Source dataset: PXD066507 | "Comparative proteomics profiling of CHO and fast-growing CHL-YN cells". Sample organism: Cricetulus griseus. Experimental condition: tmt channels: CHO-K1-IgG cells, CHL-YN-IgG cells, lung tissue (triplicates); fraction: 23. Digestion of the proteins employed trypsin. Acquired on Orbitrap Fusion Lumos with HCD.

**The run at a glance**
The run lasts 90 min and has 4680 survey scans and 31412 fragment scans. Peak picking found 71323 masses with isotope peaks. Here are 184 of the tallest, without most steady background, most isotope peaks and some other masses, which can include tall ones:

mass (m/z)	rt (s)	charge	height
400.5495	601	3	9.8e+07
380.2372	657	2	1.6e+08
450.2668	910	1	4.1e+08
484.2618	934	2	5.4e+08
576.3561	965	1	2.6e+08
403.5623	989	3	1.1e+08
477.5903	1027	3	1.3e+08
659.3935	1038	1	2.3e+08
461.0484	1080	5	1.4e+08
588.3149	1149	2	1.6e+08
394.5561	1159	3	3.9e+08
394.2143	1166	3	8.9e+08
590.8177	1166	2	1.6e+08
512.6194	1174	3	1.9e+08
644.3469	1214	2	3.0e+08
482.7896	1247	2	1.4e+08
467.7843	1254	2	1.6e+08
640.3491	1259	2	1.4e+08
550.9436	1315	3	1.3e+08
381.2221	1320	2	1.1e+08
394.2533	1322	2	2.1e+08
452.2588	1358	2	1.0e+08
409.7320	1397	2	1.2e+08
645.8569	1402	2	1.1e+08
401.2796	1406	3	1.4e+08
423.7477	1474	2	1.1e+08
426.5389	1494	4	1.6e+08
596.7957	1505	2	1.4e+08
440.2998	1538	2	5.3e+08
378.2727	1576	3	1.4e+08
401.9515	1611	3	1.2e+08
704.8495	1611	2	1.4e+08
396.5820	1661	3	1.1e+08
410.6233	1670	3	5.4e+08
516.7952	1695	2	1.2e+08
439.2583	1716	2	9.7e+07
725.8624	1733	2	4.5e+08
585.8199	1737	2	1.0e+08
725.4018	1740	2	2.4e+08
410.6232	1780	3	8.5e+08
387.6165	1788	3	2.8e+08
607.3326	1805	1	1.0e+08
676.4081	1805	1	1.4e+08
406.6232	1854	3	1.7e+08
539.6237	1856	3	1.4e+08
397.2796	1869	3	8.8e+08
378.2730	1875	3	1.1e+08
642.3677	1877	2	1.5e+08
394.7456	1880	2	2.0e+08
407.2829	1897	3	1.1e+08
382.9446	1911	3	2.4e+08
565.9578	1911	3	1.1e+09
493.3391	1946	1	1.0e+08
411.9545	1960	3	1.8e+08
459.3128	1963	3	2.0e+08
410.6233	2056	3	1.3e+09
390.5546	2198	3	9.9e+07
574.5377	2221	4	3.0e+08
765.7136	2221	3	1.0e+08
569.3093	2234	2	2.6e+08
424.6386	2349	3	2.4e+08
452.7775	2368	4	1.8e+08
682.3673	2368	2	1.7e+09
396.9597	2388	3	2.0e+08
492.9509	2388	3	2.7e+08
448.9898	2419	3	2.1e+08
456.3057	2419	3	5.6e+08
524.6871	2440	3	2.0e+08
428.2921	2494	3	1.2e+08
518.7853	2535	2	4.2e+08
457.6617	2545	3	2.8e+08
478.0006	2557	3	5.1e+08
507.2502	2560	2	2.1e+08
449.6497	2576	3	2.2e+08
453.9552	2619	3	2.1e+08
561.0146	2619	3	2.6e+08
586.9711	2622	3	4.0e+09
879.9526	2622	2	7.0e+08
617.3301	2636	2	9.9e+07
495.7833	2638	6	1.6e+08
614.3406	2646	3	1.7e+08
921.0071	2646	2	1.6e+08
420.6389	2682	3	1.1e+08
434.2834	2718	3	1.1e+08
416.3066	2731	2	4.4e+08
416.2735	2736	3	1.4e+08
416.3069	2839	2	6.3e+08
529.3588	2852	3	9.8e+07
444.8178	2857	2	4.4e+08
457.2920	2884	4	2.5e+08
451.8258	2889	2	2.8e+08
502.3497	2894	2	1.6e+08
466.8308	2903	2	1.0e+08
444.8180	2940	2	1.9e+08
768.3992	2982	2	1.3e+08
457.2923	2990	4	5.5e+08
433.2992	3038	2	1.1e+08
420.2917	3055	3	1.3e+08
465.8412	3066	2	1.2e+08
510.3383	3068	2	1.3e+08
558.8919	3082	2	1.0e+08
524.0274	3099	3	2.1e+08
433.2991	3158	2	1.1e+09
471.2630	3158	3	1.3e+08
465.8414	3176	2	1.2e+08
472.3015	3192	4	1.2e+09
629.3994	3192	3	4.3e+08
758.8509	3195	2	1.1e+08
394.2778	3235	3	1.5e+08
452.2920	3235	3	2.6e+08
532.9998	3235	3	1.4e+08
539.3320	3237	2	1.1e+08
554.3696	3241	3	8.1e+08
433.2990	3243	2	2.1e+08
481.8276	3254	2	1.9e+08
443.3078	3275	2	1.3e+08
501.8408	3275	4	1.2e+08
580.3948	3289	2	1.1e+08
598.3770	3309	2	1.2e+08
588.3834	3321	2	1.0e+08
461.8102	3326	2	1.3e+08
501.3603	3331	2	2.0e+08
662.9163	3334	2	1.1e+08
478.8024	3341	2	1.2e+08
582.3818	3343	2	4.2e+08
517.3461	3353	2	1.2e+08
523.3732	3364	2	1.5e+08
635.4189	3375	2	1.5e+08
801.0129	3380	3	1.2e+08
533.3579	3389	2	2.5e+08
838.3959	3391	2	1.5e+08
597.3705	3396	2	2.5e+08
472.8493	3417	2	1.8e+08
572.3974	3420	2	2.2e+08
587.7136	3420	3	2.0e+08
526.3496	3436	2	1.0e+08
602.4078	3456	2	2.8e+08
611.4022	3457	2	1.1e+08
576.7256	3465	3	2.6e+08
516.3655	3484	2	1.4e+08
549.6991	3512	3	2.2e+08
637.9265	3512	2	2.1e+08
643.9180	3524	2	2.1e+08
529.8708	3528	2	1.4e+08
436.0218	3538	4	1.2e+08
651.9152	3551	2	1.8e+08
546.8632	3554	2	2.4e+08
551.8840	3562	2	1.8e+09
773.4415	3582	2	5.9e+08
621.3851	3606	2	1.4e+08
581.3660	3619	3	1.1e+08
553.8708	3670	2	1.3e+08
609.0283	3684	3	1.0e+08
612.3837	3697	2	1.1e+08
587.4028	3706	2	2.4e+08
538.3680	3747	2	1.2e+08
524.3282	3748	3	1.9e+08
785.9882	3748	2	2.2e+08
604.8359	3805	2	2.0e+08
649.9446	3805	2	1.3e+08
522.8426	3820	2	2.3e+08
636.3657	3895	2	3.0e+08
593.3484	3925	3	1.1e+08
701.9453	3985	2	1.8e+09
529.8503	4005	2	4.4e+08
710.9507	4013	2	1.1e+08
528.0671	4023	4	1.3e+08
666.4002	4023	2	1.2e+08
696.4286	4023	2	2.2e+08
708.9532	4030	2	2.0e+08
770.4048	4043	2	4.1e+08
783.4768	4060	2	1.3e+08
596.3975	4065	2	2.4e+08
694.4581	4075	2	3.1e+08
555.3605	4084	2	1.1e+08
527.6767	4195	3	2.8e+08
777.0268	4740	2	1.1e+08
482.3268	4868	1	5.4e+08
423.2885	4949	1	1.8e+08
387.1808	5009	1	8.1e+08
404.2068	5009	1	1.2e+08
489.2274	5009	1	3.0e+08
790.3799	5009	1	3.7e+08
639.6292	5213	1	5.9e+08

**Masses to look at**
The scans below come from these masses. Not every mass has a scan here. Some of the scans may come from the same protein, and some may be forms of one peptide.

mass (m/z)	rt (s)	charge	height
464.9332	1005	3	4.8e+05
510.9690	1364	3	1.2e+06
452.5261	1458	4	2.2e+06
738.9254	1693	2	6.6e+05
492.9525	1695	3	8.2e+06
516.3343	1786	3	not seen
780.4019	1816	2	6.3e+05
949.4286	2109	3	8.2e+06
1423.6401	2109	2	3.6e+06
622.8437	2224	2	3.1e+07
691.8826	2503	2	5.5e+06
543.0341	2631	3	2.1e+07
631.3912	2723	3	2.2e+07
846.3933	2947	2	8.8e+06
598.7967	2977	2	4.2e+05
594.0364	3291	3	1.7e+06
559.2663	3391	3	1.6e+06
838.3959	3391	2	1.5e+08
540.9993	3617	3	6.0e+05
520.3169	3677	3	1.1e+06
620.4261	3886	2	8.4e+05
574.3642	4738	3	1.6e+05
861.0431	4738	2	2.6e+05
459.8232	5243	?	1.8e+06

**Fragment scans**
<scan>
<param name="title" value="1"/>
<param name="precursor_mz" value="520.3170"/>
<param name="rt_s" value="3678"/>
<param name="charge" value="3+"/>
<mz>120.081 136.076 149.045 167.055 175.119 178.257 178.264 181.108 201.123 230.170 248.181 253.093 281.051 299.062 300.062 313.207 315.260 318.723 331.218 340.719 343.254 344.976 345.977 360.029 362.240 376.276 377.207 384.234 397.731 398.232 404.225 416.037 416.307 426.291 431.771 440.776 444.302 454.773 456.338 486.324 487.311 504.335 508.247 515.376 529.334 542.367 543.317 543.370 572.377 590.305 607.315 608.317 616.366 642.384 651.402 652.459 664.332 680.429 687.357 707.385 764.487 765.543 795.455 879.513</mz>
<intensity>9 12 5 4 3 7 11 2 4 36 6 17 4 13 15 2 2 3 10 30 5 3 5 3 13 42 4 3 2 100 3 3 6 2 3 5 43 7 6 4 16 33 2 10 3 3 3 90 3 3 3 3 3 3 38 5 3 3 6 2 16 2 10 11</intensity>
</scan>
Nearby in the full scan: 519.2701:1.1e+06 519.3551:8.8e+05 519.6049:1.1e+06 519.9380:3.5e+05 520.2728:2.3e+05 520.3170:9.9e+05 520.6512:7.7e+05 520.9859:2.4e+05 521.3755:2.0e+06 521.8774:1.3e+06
Assigned peaks: 376.276: y1 | 504.335: y2 | 651.402: y3 | 764.487: y4 | 879.513: y5 | 331.218: b1 | 444.302: b2 | 543.370: b3 | 680.429: b4 | 340.719: b4^2 | 795.455: b5 | 398.232: b5^2 | 454.773: b6^2 | 486.324: y2-H2O | 487.311: y2-NH3 | 426.291: b2-H2O | 416.307: a2 | 515.376: a3 | 253.093: HD internal | 120.081: imm F | 230.170: cleaved tag
Call: (tmt)-TLVHDLFQK(tmt), high
Another precursor seems to contribute: (tmt)-M(ox)MVVYPWTQR (3+), giving 175.119: y1 | 404.225: y3 | 508.247: b2 | 590.305: y4 | 607.315: b3 | 687.357: y5

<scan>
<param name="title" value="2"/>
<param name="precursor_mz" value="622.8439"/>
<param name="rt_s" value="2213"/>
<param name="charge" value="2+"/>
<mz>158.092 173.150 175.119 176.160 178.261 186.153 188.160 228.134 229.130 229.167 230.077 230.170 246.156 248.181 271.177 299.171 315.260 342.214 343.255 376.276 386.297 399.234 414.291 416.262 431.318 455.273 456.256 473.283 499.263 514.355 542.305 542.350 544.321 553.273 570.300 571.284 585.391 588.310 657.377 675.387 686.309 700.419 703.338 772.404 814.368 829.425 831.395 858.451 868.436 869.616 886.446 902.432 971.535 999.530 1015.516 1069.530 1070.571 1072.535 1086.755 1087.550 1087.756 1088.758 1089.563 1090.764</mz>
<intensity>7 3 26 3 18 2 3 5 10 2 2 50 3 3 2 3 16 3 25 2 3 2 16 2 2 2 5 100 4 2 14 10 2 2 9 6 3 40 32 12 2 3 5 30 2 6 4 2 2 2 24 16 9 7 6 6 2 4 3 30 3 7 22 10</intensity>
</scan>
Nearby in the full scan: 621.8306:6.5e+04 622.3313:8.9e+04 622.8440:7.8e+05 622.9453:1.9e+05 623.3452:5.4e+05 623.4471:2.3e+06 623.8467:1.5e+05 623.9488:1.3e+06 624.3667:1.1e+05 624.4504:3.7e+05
Assigned peaks: 175.119: y1 | 246.156: y2 | 416.262: y4 | 473.283: y5 | 588.310: y6 | 703.338: y7 | 831.395: y8 | 902.432: y9 | 343.255: b1 | 414.291: b2 | 542.350: b3 | 657.377: b4 | 772.404: b5 | 829.425: b6 | 886.446: b7 | 999.530: b8 | 1070.571: b9 | 158.092: y1-NH3 | 229.130: y2-NH3 | 342.214: y3-NH3 | 399.234: y4-NH3 | 456.256: y5-NH3 | 571.284: y6-NH3 | 686.309: y7-NH3 | 814.368: y8-NH3 | 868.436: b7-H2O | 315.260: a1 | 386.297: a2 | 514.355: a3 | 858.451: a7 | 971.535: a8 | 228.134: GGL internal | 230.077: N(deam)GG internal | 299.171: GGLA internal | 230.170: cleaved tag
Call: (tmt)-LAQDN(deam)GGLAR, high

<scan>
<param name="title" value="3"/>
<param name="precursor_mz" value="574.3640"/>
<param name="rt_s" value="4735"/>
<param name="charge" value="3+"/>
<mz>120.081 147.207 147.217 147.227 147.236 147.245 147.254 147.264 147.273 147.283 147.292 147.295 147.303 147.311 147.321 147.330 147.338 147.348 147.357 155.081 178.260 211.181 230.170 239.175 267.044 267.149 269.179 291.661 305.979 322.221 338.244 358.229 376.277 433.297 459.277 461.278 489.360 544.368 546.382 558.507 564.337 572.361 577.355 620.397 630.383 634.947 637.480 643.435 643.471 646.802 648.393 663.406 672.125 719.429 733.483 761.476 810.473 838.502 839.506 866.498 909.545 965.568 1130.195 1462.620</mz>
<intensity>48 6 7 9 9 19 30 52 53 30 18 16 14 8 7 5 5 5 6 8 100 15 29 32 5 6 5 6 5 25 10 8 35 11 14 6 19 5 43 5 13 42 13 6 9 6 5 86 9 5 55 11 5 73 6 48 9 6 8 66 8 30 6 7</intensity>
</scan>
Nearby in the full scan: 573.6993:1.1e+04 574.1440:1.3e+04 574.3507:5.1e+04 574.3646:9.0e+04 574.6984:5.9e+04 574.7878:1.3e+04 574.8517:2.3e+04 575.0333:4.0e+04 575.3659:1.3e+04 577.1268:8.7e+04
Assigned peaks: 376.277: y1 | 489.360: y2 | 546.382: y3 | 643.435: y4 | 322.221: y4^2 | 358.229: b1 | 459.277: b2 | 572.361: b3 | 719.429: b4 | 866.498: b5 | 965.568: b6 | 544.368: a3 | 838.502: a5 | 120.081: imm F | 230.170: cleaved tag
Call: (tmt)-QTLFFVLPGLK(tmt), high

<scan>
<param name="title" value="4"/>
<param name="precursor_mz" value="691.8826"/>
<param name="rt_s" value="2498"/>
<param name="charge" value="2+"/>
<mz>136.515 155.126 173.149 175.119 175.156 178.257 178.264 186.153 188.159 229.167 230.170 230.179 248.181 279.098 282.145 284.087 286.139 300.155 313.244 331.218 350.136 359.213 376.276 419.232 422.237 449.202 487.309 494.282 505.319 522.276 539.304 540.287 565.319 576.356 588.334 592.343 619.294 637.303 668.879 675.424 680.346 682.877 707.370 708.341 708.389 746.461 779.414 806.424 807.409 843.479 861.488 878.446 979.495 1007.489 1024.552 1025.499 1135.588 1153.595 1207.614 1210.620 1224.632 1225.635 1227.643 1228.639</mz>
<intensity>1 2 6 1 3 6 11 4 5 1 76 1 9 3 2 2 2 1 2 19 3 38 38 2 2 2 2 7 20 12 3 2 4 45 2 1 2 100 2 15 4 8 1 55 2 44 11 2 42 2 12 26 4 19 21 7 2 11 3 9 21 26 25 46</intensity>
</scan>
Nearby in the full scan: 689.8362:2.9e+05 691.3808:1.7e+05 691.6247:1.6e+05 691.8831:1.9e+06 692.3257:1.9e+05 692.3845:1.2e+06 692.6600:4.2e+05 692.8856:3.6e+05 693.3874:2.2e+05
Assigned peaks: 376.276: y1 | 505.319: y2 | 576.356: y3 | 675.424: y4 | 746.461: y5 | 861.488: y6 | 1024.552: y7 | 359.213: b1 | 522.276: b2 | 637.303: b3 | 708.341: b4 | 807.409: b5 | 878.446: b6 | 1007.489: b7 | 487.309: y2-H2O | 843.479: y6-H2O | 619.294: b3-H2O | 331.218: a1 | 494.282: a2 | 680.346: a4 | 779.414: a5 | 979.495: a7 | 682.877: parent-H2O^2 | 279.098: YD internal | 282.145: VAE-H2O internal | 286.139: DAV internal | 300.155: VAE internal | 350.136: YDA internal | 449.202: YDAV internal | 230.170: cleaved tag
Call: (tmt)-EYDAVAEK(tmt), high

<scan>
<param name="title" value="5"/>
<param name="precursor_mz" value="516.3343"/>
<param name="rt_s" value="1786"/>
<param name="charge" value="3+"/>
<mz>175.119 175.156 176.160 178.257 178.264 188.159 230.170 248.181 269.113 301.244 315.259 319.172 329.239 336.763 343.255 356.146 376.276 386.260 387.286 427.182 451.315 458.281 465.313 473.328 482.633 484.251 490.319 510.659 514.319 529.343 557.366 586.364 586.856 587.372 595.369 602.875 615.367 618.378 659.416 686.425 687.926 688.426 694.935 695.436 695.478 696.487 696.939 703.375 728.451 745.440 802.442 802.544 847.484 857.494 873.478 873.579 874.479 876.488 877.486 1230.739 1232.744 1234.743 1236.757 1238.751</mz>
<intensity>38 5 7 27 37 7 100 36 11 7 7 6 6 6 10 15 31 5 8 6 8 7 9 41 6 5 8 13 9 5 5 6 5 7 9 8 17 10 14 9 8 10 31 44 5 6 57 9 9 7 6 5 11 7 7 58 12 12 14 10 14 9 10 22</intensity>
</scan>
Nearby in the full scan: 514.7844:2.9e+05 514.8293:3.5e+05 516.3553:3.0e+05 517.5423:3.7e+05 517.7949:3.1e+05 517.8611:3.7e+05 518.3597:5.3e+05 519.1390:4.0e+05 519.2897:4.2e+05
Assigned peaks: 376.276: y1 | 490.319: y2 | 618.378: y3 | 847.484: y5 | 602.875: y6^2 | 343.255: b1 | 465.313: b4^2 | 529.343: b5^2 | 586.364: b6^2 | 315.259: a1 | 510.659: parent-NH3^3 | 230.170: cleaved tag
Call: (tmt)-LK(tmt)TQQNK(tmt), fairly high

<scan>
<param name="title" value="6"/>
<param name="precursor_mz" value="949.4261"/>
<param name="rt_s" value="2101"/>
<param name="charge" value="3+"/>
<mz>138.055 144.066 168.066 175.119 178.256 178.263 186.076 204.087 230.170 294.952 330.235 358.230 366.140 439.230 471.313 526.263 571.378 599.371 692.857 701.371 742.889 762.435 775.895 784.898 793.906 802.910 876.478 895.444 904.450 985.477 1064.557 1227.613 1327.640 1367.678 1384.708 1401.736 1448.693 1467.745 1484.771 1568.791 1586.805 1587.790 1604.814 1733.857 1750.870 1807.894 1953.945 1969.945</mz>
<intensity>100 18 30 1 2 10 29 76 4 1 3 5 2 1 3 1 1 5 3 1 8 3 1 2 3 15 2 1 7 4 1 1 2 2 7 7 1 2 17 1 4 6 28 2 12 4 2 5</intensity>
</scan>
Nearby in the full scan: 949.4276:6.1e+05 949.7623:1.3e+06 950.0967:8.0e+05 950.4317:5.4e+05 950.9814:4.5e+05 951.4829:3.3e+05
Assigned peaks: 175.119: y1 | 439.230: y3 | 526.263: y4 | 358.230: b1 | 471.313: b2 | 599.371: b3 | 762.435: b4 | 876.478: b5 | 1064.557: b7 | 1227.613: b8 | 330.235: a1 | 571.378: a3 | 138.055: oxonium HexNAc fragment | 144.066: oxonium HexNAc fragment | 168.066: oxonium HexNAc-2H2O | 186.076: oxonium HexNAc-H2O | 204.087: oxonium HexNAc | 366.140: oxonium HexHexNAc | 701.371: Y0^2 | 802.910: Y1^2 | 904.450: Y2^2 | 985.477: Y3^2 | 1401.736: Y0 | 1604.814: Y1 | 1750.870: Y1+Fuc | 1807.894: Y2 | 1953.945: Y2+Fuc | 1969.945: Y3 | 230.170: cleaved tag
Call: (tmt)-QLQYN(HexNAc4Hex3Fuc1)STYR, fairly high

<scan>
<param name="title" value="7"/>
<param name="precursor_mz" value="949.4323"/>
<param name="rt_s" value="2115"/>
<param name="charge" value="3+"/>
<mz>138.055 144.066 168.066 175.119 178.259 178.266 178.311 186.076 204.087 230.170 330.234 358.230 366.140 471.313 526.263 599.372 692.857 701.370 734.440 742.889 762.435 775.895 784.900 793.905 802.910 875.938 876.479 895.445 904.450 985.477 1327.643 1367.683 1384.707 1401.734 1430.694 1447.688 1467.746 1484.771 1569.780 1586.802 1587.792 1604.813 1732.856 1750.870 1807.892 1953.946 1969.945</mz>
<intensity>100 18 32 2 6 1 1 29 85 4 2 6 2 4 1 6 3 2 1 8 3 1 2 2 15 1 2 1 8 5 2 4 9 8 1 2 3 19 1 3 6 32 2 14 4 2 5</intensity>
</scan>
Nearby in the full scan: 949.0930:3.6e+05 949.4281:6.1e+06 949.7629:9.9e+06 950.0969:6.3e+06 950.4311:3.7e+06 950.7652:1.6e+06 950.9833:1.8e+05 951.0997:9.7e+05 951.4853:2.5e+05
Assigned peaks: 175.119: y1 | 526.263: y4 | 358.230: b1 | 471.313: b2 | 599.372: b3 | 762.435: b4 | 876.479: b5 | 330.234: a1 | 734.440: a4 | 138.055: oxonium HexNAc fragment | 144.066: oxonium HexNAc fragment | 168.066: oxonium HexNAc-2H2O | 186.076: oxonium HexNAc-H2O | 204.087: oxonium HexNAc | 366.140: oxonium HexHexNAc | 701.370: Y0^2 | 802.910: Y1^2 | 875.938: Y1+Fuc^2 | 904.450: Y2^2 | 985.477: Y3^2 | 1401.734: Y0 | 1604.813: Y1 | 1750.870: Y1+Fuc | 1807.892: Y2 | 1953.946: Y2+Fuc | 1969.945: Y3 | 230.170: cleaved tag
Call: (tmt)-QLQYN(HexNAc4Hex3Fuc1)STYR, fairly high

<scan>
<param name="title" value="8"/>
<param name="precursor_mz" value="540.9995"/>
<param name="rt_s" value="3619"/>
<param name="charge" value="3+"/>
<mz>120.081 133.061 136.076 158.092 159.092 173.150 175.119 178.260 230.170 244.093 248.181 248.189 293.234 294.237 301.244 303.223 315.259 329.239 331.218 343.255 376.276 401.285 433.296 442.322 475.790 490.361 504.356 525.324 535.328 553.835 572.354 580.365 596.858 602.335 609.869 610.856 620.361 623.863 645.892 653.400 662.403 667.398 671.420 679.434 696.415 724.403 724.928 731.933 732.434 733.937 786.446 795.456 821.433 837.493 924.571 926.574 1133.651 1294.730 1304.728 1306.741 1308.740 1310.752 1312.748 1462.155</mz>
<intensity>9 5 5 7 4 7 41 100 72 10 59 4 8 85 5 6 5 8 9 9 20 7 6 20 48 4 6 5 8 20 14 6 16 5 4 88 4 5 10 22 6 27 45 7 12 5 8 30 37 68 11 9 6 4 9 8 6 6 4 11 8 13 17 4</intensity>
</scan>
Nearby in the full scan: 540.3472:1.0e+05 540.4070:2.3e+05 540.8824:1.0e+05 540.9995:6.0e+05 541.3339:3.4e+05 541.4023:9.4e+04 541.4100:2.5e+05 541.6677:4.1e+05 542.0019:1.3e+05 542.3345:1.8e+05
Assigned peaks: 175.119: y1 | 401.285: y3 | 572.354: y5 | 671.420: y6 | 786.446: y7 | 645.892: y9^2 | 331.218: b1 | 475.790: b4^2 | 525.324: b5^2 | 553.835: b6^2 | 610.856: b7^2 | 667.398: b8^2 | 158.092: y1-NH3 | 303.223: a1 | 535.328: parent-NH3^3 | 620.361: FK(tmt)D internal | 120.081: imm F | 230.170: cleaved tag
Call: (tmt)-TFK(tmt)DVGNLLR, high

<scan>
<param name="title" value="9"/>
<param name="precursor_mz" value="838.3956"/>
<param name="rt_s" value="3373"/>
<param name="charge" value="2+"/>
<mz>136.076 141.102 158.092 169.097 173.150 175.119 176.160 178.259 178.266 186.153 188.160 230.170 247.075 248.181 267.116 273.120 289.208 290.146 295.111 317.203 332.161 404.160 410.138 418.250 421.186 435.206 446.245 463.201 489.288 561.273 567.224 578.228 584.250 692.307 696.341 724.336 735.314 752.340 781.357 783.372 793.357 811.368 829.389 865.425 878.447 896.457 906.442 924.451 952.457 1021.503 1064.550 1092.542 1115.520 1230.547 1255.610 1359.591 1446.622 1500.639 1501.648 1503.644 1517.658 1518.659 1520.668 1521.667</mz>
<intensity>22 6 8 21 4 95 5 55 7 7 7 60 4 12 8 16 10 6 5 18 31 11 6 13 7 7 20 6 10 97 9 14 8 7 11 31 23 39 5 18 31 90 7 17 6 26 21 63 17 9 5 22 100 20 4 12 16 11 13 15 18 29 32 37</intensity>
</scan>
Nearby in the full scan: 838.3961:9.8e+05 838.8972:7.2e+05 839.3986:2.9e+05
Assigned peaks: 175.119: y1 | 290.146: y2 | 421.186: y3 | 584.250: y4 | 752.340: y6 | 865.425: y7 | 952.457: y8 | 1115.520: y9 | 1230.547: y10 | 1359.591: y11 | 317.203: b1 | 446.245: b2 | 561.273: b3 | 724.336: b4 | 811.368: b5 | 924.451: b6 | 1021.503: b7 | 1092.542: b8 | 1255.610: b9 | 158.092: y1-NH3 | 273.120: y2-NH3 | 404.160: y3-NH3 | 567.224: y4-NH3 | 735.314: y6-NH3 | 793.357: b5-H2O | 906.442: b6-H2O | 289.208: a1 | 418.250: a2 | 696.341: a4 | 783.372: a5 | 896.457: a6 | 1064.550: a8 | 829.389: parent-H2O^2 | 141.102: PA-CO internal | 169.097: PA internal | 247.075: MD internal | 267.116: YM-CO internal | 295.111: YM internal | 332.161: PAY internal | 410.138: YMD internal | 463.201: PAYM internal | 578.228: PAYMD internal | 136.076: imm Y | 230.170: cleaved tag
Call: (tmt)-SEDYSLPAYMDR, high

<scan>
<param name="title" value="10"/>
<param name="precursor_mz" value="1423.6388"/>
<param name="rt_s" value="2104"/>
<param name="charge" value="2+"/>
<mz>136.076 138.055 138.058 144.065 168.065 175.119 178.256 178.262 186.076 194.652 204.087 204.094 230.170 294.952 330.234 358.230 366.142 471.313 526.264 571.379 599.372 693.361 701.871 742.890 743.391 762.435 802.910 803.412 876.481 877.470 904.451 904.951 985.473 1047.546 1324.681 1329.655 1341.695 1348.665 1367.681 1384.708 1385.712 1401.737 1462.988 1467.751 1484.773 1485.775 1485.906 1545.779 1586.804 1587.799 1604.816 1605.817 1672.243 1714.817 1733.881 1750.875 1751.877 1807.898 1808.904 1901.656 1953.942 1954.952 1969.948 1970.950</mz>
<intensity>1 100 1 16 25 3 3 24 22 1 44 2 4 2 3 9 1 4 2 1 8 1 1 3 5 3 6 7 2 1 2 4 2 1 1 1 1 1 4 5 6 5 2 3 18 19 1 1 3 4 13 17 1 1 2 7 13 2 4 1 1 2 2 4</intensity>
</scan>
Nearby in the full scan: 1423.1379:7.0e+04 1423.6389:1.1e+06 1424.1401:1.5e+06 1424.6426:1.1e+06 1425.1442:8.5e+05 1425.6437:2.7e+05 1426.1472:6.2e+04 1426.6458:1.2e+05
Assigned peaks: 175.119: y1 | 526.264: y4 | 358.230: b1 | 471.313: b2 | 599.372: b3 | 762.435: b4 | 876.481: b5 | 330.234: a1 | 571.379: a3 | 138.055: oxonium HexNAc fragment | 144.065: oxonium HexNAc fragment | 168.065: oxonium HexNAc-2H2O | 186.076: oxonium HexNAc-H2O | 204.087: oxonium HexNAc | 366.142: oxonium HexHexNAc | 802.910: Y1^2 | 904.451: Y2^2 | 985.473: Y3^2 | 1401.737: Y0 | 1604.816: Y1 | 1750.875: Y1+Fuc | 1807.898: Y2 | 1953.942: Y2+Fuc | 1969.948: Y3 | 136.076: imm Y | 230.170: cleaved tag | 803.412: Y1^2 M+1 | 904.951: Y2^2 M+1 | 1605.817: Y1 M+1 | 1751.877: Y1+Fuc M+1 | 1808.904: Y2 M+1 | 1954.952: Y2+Fuc M+1 | 1970.950: Y3 M+1
Call: (tmt)-QLQYN(HexNAc4Hex3Fuc1)STYR, fairly high

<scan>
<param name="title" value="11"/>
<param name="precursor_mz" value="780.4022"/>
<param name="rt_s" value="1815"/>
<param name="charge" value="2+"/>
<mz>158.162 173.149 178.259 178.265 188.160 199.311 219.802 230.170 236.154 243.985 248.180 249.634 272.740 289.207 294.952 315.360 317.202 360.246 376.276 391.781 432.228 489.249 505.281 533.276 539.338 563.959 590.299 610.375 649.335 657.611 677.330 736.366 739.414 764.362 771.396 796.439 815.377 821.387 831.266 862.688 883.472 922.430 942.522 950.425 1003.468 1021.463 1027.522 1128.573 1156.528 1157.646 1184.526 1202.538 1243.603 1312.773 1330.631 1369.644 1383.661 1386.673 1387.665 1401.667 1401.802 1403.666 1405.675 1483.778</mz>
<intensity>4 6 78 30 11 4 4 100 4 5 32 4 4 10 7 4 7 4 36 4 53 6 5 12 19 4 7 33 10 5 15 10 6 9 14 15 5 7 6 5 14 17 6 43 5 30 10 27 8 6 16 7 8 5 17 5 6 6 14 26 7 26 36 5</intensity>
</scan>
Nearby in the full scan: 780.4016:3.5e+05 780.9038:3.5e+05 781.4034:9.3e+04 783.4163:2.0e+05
Assigned peaks: 376.276: y1 | 539.338: y2 | 610.375: y3 | 739.414: y4 | 796.439: y5 | 883.472: y6 | 1027.522: y8 | 1128.573: y9 | 1243.603: y10 | 317.202: b1 | 432.228: b2 | 533.276: b3 | 590.299: b4 | 677.330: b5 | 764.362: b6 | 821.387: b7 | 950.425: b8 | 1021.463: b9 | 1184.526: b10 | 289.207: a1 | 505.281: a3 | 649.335: a5 | 736.366: a6 | 922.430: a8 | 1156.528: a10 | 771.396: parent-H2O^2 | 230.170: cleaved tag
Call: (tmt)-SDTGSSGEAYK(tmt), high

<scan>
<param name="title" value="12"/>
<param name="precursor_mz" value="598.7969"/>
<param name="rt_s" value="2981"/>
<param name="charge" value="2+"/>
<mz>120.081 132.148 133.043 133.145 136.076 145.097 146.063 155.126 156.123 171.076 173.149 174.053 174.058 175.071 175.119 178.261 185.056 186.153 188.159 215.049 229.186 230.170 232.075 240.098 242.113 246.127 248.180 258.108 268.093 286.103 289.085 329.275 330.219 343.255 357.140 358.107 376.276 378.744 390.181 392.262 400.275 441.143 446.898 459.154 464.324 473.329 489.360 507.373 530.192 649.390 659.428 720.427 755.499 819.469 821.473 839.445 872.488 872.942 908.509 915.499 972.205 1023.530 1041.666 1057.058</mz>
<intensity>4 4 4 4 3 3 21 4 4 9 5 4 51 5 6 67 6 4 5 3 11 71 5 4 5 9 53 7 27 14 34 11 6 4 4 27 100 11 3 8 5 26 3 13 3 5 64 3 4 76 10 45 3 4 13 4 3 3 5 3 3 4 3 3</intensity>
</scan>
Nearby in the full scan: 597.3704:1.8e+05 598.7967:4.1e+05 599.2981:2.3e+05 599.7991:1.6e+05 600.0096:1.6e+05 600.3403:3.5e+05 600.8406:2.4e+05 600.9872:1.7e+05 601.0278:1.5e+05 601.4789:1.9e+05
Assigned peaks: 376.276: y1 | 489.360: y2 | 649.390: y3 | 720.427: y4 | 821.473: y5 | 908.509: y6 | 1023.530: y7 | 174.058: b1 | 289.085: b2 | 358.107: b3-H2O | 459.154: b4-H2O | 530.192: b5-H2O | 146.063: a1 | 232.075: AC(cam) internal | 133.043: imm C(cam) | 230.170: cleaved tag
Call: (ac)-MDSTAC(cam)LK(tmt), high

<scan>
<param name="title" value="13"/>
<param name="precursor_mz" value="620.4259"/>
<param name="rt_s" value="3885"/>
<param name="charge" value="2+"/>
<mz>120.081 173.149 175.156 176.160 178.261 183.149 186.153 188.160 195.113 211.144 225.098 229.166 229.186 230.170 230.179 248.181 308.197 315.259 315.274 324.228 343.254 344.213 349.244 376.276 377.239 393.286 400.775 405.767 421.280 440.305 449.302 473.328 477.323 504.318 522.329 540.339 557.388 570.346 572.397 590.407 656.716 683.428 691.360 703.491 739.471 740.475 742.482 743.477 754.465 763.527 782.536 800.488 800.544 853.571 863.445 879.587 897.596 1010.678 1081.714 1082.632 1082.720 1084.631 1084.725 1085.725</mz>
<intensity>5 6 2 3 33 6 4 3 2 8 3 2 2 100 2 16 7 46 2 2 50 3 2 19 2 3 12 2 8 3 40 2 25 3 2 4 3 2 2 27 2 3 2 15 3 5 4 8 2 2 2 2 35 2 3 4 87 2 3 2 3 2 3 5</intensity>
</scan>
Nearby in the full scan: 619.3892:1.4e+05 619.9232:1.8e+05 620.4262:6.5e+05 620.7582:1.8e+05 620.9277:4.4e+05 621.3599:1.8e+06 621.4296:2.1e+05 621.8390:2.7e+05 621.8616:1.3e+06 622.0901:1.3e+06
Assigned peaks: 376.276: y1 | 477.323: y2 | 590.407: y3 | 703.491: y4 | 800.544: y5 | 400.775: y5^2 | 897.596: y6 | 449.302: y6^2 | 343.254: b1 | 440.305: b2 | 763.527: b5 | 572.397: y3-H2O | 782.536: y5-H2O | 879.587: y6-H2O | 315.259: a1 | 183.149: PL-CO internal | 195.113: PP internal | 211.144: PL internal | 308.197: PPL internal | 324.228: PLL internal | 421.280: PPLL internal | 522.329: PPLLT internal | 230.170: cleaved tag
Call: (tmt)-LPPLLTK(tmt), fairly high

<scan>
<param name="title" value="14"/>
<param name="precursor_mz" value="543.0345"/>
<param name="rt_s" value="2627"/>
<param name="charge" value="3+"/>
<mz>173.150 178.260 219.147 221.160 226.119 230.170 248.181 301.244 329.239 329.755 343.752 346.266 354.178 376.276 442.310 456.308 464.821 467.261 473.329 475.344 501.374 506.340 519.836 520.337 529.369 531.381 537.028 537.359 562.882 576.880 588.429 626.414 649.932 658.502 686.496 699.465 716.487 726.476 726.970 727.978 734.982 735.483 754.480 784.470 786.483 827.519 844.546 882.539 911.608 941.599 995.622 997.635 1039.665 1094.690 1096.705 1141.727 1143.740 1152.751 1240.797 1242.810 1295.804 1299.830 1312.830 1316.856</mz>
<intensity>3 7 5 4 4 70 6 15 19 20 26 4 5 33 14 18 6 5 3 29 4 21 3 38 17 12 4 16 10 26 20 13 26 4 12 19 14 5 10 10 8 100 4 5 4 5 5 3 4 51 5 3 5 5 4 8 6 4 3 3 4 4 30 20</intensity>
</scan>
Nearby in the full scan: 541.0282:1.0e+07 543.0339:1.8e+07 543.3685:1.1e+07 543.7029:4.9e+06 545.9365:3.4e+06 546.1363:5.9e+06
Assigned peaks: 376.276: y1 | 475.344: y2 | 588.429: y3 | 716.487: y4 | 844.546: y5 | 941.599: y6 | 649.932: y7^2 | 329.239: b1 | 686.496: b2 | 343.752: b2^2 | 911.608: b4 | 456.308: b4^2 | 1039.665: b5 | 520.337: b5^2 | 1152.751: b6 | 576.880: b6^2 | 626.414: b7^2 | 699.465: y4-NH3 | 827.519: y5-NH3 | 301.244: a1 | 658.502: a2 | 537.028: parent-H2O^3 | 537.359: parent-NH3^3 | 226.119: PQ internal | 354.178: PQQ internal | 467.261: PQQL internal | 230.170: cleaved tag
Call: (tmt)-VK(tmt)PQQLVK(tmt), high

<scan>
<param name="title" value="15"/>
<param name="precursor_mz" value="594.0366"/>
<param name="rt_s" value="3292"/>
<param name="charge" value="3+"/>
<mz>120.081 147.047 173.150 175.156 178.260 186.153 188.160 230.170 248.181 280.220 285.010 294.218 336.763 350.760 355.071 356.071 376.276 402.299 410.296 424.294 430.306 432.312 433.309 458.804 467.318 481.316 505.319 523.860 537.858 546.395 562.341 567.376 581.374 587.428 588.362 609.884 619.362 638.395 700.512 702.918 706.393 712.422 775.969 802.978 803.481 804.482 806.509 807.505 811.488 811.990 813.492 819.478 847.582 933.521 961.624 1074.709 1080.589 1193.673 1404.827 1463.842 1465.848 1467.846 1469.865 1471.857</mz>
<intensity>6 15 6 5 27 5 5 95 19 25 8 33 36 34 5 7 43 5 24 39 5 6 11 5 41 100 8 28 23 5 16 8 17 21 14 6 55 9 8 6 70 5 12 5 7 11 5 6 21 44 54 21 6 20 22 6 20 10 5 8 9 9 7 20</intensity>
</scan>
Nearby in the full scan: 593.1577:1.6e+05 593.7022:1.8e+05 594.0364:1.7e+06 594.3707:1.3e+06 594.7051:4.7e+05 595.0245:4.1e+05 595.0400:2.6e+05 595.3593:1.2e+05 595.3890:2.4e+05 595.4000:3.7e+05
Assigned peaks: 376.276: y1 | 505.319: y2 | 562.341: y3 | 619.362: y4 | 706.393: y5 | 819.478: y6 | 933.521: y7 | 1080.589: y8 | 1193.673: y9 | 587.428: b1 | 294.218: b1^2 | 700.512: b2 | 350.760: b2^2 | 847.582: b3 | 424.294: b3^2 | 961.624: b4 | 481.316: b4^2 | 1074.709: b5 | 537.858: b5^2 | 581.374: b6^2 | 609.884: b7^2 | 638.395: b8^2 | 1404.827: b9 | 702.918: b9^2 | 588.362: parent-NH3^3 | 120.081: imm F | 230.170: cleaved tag
Call: (tmt)-K(tmt)IFNLSGGEK(tmt), high

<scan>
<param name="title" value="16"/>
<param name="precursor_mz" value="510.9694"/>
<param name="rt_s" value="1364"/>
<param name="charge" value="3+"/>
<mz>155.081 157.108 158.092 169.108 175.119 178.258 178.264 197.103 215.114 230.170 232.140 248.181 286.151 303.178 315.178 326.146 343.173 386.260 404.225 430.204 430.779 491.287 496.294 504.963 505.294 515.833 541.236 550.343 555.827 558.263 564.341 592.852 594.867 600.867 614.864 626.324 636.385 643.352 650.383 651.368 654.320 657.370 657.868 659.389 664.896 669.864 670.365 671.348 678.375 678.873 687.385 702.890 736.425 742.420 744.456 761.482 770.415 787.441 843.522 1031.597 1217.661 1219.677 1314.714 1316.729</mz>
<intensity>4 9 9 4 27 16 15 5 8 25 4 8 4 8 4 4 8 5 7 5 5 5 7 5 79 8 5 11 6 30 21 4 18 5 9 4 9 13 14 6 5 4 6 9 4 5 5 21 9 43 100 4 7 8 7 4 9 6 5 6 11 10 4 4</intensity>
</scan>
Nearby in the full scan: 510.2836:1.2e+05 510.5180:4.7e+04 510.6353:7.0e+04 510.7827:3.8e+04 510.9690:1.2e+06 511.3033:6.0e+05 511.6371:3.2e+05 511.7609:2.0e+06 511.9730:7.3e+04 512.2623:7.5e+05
Assigned peaks: 175.119: y1 | 232.140: y2 | 303.178: y3 | 404.225: y4 | 761.482: y5 | 430.779: y6^2 | 515.833: y8^2 | 594.867: y10^2 | 659.389: y11^2 | 343.173: b3 | 430.204: b4 | 558.263: b6 | 671.348: b7 | 770.415: b8 | 564.341: b9^2 | 614.864: b10^2 | 650.383: b11^2 | 157.108: y1-H2O | 158.092: y1-NH3 | 215.114: y2-NH3 | 286.151: y3-NH3 | 744.456: y5-NH3 | 843.522: y6-NH3 | 197.103: b2-NH3 | 326.146: b3-NH3 | 541.236: b6-NH3 | 654.320: b7-NH3 | 555.827: b9-NH3^2 | 315.178: a3 | 643.352: a7 | 742.420: a8 | 504.963: parent-H2O^3 | 505.294: parent-NH3^3 | 230.170: cleaved tag
Call: RGESAGLVK(tmt)TAGR, high

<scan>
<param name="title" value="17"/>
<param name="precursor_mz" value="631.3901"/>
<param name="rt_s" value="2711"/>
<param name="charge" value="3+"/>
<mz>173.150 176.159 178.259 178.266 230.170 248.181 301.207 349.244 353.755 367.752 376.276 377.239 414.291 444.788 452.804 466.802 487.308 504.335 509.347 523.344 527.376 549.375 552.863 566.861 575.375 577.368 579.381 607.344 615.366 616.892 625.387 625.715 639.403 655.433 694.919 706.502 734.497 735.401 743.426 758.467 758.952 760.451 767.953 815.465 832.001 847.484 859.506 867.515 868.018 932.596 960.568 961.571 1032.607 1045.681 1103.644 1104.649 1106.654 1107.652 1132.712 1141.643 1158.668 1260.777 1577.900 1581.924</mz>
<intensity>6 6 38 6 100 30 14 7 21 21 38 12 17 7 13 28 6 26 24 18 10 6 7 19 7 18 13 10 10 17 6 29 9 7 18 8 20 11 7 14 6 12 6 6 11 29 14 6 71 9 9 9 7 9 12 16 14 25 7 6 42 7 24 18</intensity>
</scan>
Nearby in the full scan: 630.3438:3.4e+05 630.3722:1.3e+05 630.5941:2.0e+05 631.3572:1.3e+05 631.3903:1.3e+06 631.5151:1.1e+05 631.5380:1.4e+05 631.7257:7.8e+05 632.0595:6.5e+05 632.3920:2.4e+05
Assigned peaks: 376.276: y1 | 504.335: y2 | 760.451: y4 | 847.484: y5 | 960.568: y6 | 1158.668: y8 | 758.467: y9^2 | 377.239: b1 | 734.497: b2 | 367.752: b2^2 | 932.596: b4 | 466.802: b4^2 | 1045.681: b5 | 523.344: b5^2 | 1132.712: b6 | 566.861: b6^2 | 1260.777: b7 | 694.919: b8^2 | 758.952: b9^2 | 487.308: y2-NH3 | 615.366: y3-NH3 | 743.426: y4-NH3 | 1141.643: y8-NH3 | 349.244: a1 | 706.502: a2 | 625.387: parent-H2O^3 | 625.715: parent-NH3^3 | 230.170: cleaved tag | 961.571: y6 M+1
Call: (tmt)-FK(tmt)PTLSQQQK(tmt), high

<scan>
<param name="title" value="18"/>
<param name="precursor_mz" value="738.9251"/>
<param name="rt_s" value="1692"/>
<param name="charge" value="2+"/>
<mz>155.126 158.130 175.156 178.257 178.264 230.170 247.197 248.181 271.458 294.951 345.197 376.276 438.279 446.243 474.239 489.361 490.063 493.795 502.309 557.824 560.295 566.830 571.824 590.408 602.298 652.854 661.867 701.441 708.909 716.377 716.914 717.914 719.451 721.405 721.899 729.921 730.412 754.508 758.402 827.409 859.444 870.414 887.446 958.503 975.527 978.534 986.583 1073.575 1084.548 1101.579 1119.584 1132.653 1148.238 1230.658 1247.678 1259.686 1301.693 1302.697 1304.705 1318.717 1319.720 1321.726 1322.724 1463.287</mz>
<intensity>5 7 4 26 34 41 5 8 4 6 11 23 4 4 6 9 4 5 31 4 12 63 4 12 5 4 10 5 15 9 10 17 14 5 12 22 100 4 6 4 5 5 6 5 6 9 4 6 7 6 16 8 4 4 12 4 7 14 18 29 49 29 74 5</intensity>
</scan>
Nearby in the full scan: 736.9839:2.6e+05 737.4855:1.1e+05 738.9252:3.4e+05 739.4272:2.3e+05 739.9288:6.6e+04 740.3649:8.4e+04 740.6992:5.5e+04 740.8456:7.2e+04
Assigned peaks: 376.276: y1 | 489.361: y2 | 590.408: y3 | 719.451: y4 | 438.279: y5^2 | 502.309: y6^2 | 1132.653: y7 | 566.830: y7^2 | 345.197: b1 | 474.239: b2 | 602.298: b3 | 758.402: b4 | 887.446: b5 | 1101.579: b7 | 701.441: y4-H2O | 986.583: y6-NH3 | 493.795: y6-NH3^2 | 557.824: y7-H2O^2 | 870.414: b5-NH3 | 1084.548: b7-NH3 | 446.243: a2 | 859.444: a5 | 1073.575: a7 | 729.921: parent-H2O^2 | 730.412: parent-NH3^2 | 230.170: cleaved tag
Call: (tmt)-DEQRETLK(tmt), high

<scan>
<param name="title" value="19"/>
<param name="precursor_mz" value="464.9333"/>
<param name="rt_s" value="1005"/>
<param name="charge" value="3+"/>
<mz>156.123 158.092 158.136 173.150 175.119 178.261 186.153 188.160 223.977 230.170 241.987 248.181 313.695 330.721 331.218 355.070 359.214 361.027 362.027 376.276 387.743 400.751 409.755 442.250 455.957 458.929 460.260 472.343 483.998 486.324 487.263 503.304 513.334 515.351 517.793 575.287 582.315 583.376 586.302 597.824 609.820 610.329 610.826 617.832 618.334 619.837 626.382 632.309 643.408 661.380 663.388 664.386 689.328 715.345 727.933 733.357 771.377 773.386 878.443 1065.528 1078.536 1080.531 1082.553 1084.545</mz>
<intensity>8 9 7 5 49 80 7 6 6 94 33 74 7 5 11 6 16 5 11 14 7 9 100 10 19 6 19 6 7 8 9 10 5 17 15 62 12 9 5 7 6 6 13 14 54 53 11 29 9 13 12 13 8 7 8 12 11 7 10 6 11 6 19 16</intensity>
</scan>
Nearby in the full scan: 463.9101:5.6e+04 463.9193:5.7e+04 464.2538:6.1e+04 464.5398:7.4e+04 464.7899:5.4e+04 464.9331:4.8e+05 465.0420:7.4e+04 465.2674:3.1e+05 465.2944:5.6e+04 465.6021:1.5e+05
Assigned peaks: 175.119: y1 | 330.721: y3^2 | 409.755: y5^2 | 517.793: y7^2 | 359.214: b1 | 460.260: b2 | 575.287: b3 | 632.309: b4 | 733.357: b5 | 158.092: y1-NH3 | 515.351: y2-NH3 | 643.408: y3-NH3 | 400.751: y5-H2O^2 | 442.250: b2-H2O | 715.345: b5-H2O | 331.218: a1 | 458.929: parent-H2O^3 | 230.170: cleaved tag
Call: (tmt)-ETDGTQK(tmt)R, high

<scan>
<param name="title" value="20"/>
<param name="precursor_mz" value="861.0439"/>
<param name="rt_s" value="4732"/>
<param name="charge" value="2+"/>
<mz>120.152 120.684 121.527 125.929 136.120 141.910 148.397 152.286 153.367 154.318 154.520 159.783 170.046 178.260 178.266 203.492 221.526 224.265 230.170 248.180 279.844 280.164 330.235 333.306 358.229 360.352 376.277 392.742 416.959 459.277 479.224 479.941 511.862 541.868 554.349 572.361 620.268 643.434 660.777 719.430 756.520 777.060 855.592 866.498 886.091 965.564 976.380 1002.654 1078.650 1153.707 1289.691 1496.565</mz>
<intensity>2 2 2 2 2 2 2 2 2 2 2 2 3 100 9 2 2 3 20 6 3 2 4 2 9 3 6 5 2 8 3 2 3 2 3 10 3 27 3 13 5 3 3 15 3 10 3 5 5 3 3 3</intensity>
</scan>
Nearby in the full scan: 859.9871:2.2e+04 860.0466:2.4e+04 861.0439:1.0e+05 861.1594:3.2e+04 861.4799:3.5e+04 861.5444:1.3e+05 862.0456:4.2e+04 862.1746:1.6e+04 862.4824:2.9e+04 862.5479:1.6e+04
The same neutral mass as scan 3, in a different charge state and at about the same time. Recurring here: scan 3's b1, b2, b3, b4, b5, b6, y1 and y4.
Assigned peaks: 376.277: y1 | 643.434: y4 | 756.520: y5 | 855.592: y6 | 1002.654: y7 | 358.229: b1 | 459.277: b2 | 572.361: b3 | 719.430: b4 | 866.498: b5 | 965.564: b6 | 1078.650: b7 | 554.349: b3-H2O | 330.235: a1 | 230.170: cleaved tag
Call: (tmt)-QTLFFVLPGLK(tmt), high

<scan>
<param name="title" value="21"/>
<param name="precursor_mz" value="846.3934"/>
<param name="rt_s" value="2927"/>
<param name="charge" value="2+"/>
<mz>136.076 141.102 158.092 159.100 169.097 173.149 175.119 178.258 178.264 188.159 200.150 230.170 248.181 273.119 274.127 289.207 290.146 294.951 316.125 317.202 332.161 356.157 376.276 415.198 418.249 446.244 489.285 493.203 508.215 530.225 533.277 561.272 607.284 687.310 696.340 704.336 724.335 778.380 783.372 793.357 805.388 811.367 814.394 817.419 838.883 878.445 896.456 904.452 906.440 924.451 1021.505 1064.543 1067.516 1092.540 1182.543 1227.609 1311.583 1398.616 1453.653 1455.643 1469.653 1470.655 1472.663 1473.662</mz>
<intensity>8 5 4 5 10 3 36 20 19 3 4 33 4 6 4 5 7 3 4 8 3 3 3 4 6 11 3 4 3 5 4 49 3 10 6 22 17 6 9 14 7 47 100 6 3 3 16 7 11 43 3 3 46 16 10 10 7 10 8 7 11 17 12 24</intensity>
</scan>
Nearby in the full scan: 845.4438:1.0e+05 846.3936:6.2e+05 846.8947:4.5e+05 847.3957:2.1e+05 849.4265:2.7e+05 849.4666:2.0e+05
Compared with scan 9, this peptide measures about 16.00 Da heavier. Recurring here: that scan's b3, b4, b5, b6, b7, b8, y1 and y2.
Assigned peaks: 175.119: y1 | 290.146: y2 | 317.202: b1 | 446.244: b2 | 561.272: b3 | 724.335: b4 | 811.367: b5 | 924.451: b6 | 1021.505: b7 | 1092.540: b8 | 158.092: y1-NH3 | 273.119: y2-NH3 | 607.284: y5-CH4SO | 704.336: y6-CH4SO | 817.419: y7-CH4SO | 904.452: y8-CH4SO | 1067.516: y9-CH4SO | 1182.543: y10-CH4SO | 1311.583: y11-CH4SO | 793.357: b5-H2O | 906.440: b6-H2O | 289.207: a1 | 418.249: a2 | 533.277: a3 | 696.340: a4 | 783.372: a5 | 896.456: a6 | 1064.543: a8 | 814.394: parent-CH4SO^2 | 332.161: PAY internal | 136.076: imm Y | 230.170: cleaved tag
Call: (tmt)-SEDYSLPAYM(ox)DR, high

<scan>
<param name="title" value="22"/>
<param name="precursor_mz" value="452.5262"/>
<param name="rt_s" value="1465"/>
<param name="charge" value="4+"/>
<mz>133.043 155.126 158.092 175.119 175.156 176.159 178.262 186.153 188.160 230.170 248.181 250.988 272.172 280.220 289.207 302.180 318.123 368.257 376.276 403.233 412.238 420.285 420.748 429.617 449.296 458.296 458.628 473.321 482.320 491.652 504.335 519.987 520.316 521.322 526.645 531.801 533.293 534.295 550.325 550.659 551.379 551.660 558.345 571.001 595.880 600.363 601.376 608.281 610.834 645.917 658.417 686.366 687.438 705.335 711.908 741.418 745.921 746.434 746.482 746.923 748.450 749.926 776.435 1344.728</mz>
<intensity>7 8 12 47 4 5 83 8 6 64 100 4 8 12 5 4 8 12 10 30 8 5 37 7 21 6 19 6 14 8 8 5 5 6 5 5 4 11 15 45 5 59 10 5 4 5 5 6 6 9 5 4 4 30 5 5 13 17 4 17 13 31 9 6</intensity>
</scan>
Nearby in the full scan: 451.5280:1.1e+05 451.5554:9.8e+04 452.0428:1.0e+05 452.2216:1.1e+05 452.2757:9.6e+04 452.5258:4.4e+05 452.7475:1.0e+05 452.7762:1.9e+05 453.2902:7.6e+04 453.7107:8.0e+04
Assigned peaks: 175.119: y1 | 608.281: y5 | 705.335: y6 | 531.801: y7^2 | 610.834: y9^2 | 368.257: b4^3 | 429.617: b6^3 | 687.438: b7^2 | 458.628: b7^3 | 491.652: b8^3 | 158.092: y1-NH3 | 318.123: y2-NH3 | 133.043: imm C(cam) | 230.170: cleaved tag
Call: (tmt)-K(tmt)GTK(tmt)PSSVC(cam)R, high

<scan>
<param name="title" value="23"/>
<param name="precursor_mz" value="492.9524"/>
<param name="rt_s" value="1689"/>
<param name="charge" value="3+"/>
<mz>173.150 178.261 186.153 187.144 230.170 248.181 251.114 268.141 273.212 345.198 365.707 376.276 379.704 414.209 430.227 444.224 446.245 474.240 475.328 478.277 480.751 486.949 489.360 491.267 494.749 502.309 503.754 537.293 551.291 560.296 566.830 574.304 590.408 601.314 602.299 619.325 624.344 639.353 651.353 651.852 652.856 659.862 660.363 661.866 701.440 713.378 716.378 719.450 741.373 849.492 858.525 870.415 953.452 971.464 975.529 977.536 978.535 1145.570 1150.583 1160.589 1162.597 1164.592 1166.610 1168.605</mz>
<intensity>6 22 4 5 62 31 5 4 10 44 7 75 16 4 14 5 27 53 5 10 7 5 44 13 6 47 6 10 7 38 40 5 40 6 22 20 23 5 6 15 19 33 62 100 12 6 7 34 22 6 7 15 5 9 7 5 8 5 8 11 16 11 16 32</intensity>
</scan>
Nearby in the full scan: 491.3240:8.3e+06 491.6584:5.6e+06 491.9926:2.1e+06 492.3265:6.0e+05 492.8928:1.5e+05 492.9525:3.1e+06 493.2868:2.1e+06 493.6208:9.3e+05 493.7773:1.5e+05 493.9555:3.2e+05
The same neutral mass as scan 18, at another charge and at about the same time. Shared peaks include scan 18's b2, b3, y1, y2, y3, y4, y6^2 and y7^2.
Assigned peaks: 376.276: y1 | 489.360: y2 | 590.408: y3 | 719.450: y4 | 502.309: y6^2 | 566.830: y7^2 | 345.198: b1 | 474.240: b2 | 602.299: b3 | 379.704: b4^2 | 444.224: b5^2 | 494.749: b6^2 | 551.291: b7^2 | 701.440: y4-H2O | 858.525: y5-NH3 | 741.373: b4-NH3 | 870.415: b5-NH3 | 971.464: b6-NH3 | 446.245: a2 | 574.304: a3 | 486.949: parent-H2O^3 | 414.209: EQR internal | 230.170: cleaved tag
Call: (tmt)-DEQRETLK(tmt), high

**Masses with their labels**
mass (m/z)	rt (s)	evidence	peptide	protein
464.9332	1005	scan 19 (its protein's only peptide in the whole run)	(tmt)-ETDGTQK(tmt)R	Ing1 (rests on one peptide)
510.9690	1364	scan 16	RGESAGLVK(tmt)TAGR	Inter-alpha-trypsin inhibitor heavy chain H4 (G3GSF1)
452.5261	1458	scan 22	(tmt)-K(tmt)GTK(tmt)PSSVC(cam)R	Smc4
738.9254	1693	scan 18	(tmt)-DEQRETLK(tmt)	Aars1
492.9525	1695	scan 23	(tmt)-DEQRETLK(tmt)	Aars1
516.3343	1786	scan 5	(tmt)-LK(tmt)TQQNK(tmt)	Smc4
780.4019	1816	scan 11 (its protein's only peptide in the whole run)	(tmt)-SDTGSSGEAYK(tmt)	Presenilin-associated rhomboid-like protein, mitochondrial (A0A061I8J9) (rests on one peptide)
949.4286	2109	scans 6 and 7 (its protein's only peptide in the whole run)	(tmt)-QLQYN(HexNAc4Hex3Fuc1)STYR	Ig lambda chain V-I region BL2-like protein (A0A061I3C3) (rests on one peptide)
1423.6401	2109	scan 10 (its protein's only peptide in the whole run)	(tmt)-QLQYN(HexNAc4Hex3Fuc1)STYR	Ig lambda chain V-I region BL2-like protein (A0A061I3C3) (rests on one peptide)
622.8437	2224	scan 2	(tmt)-LAQDN(deam)GGLAR	Inter-alpha-trypsin inhibitor heavy chain H4 (G3GSF1)
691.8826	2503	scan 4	(tmt)-EYDAVAEK(tmt)	Smc4
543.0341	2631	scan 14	(tmt)-VK(tmt)PQQLVK(tmt)	Inter-alpha-trypsin inhibitor heavy chain H4 (G3GSF1)
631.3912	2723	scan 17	(tmt)-FK(tmt)PTLSQQQK(tmt)	Inter-alpha-trypsin inhibitor heavy chain H4 (G3GSF1)
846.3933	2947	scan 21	(tmt)-SEDYSLPAYM(ox)DR	Cytochrome c oxidase subunit 4 (G3GRW1)
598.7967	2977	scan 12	(ac)-MDSTAC(cam)LK(tmt)	Myosin-15-like protein (A0A061I5I0)
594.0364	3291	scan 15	(tmt)-K(tmt)IFNLSGGEK(tmt)	Smc4
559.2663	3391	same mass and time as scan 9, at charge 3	(tmt)-SEDYSLPAYMDR	Cytochrome c oxidase subunit 4 (G3GRW1)
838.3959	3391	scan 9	(tmt)-SEDYSLPAYMDR	Cytochrome c oxidase subunit 4 (G3GRW1)
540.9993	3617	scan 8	(tmt)-TFK(tmt)DVGNLLR	Smc4
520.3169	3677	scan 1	(tmt)-TLVHDLFQK(tmt)	Smc4
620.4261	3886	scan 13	(tmt)-LPPLLTK(tmt)	Zmym4
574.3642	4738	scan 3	(tmt)-QTLFFVLPGLK(tmt)	Inter-alpha-trypsin inhibitor heavy chain H4 (G3GSF1)
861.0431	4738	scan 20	(tmt)-QTLFFVLPGLK(tmt)	Inter-alpha-trypsin inhibitor heavy chain H4 (G3GSF1)
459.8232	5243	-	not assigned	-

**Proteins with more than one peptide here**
- Scans 1, 4, 5, 8, 15 and 22: 6 peptides of Structural maintenance of chromosomes protein (Smc4, A0A8C2MZE3). These scans cover residues 4-13, 203-212, 572-580, 867-874, 897-903 and 1185-1194 of its 1286 residues.
- Scans 2, 3, 14, 16, 17 and 20: 5 peptides of Inter-alpha-trypsin inhibitor heavy chain H4 (I79_000475, G3GSF1). These scans cover residues 111-123, 163-170, 215-224, 429-438 and 667-677 of its 799 residues.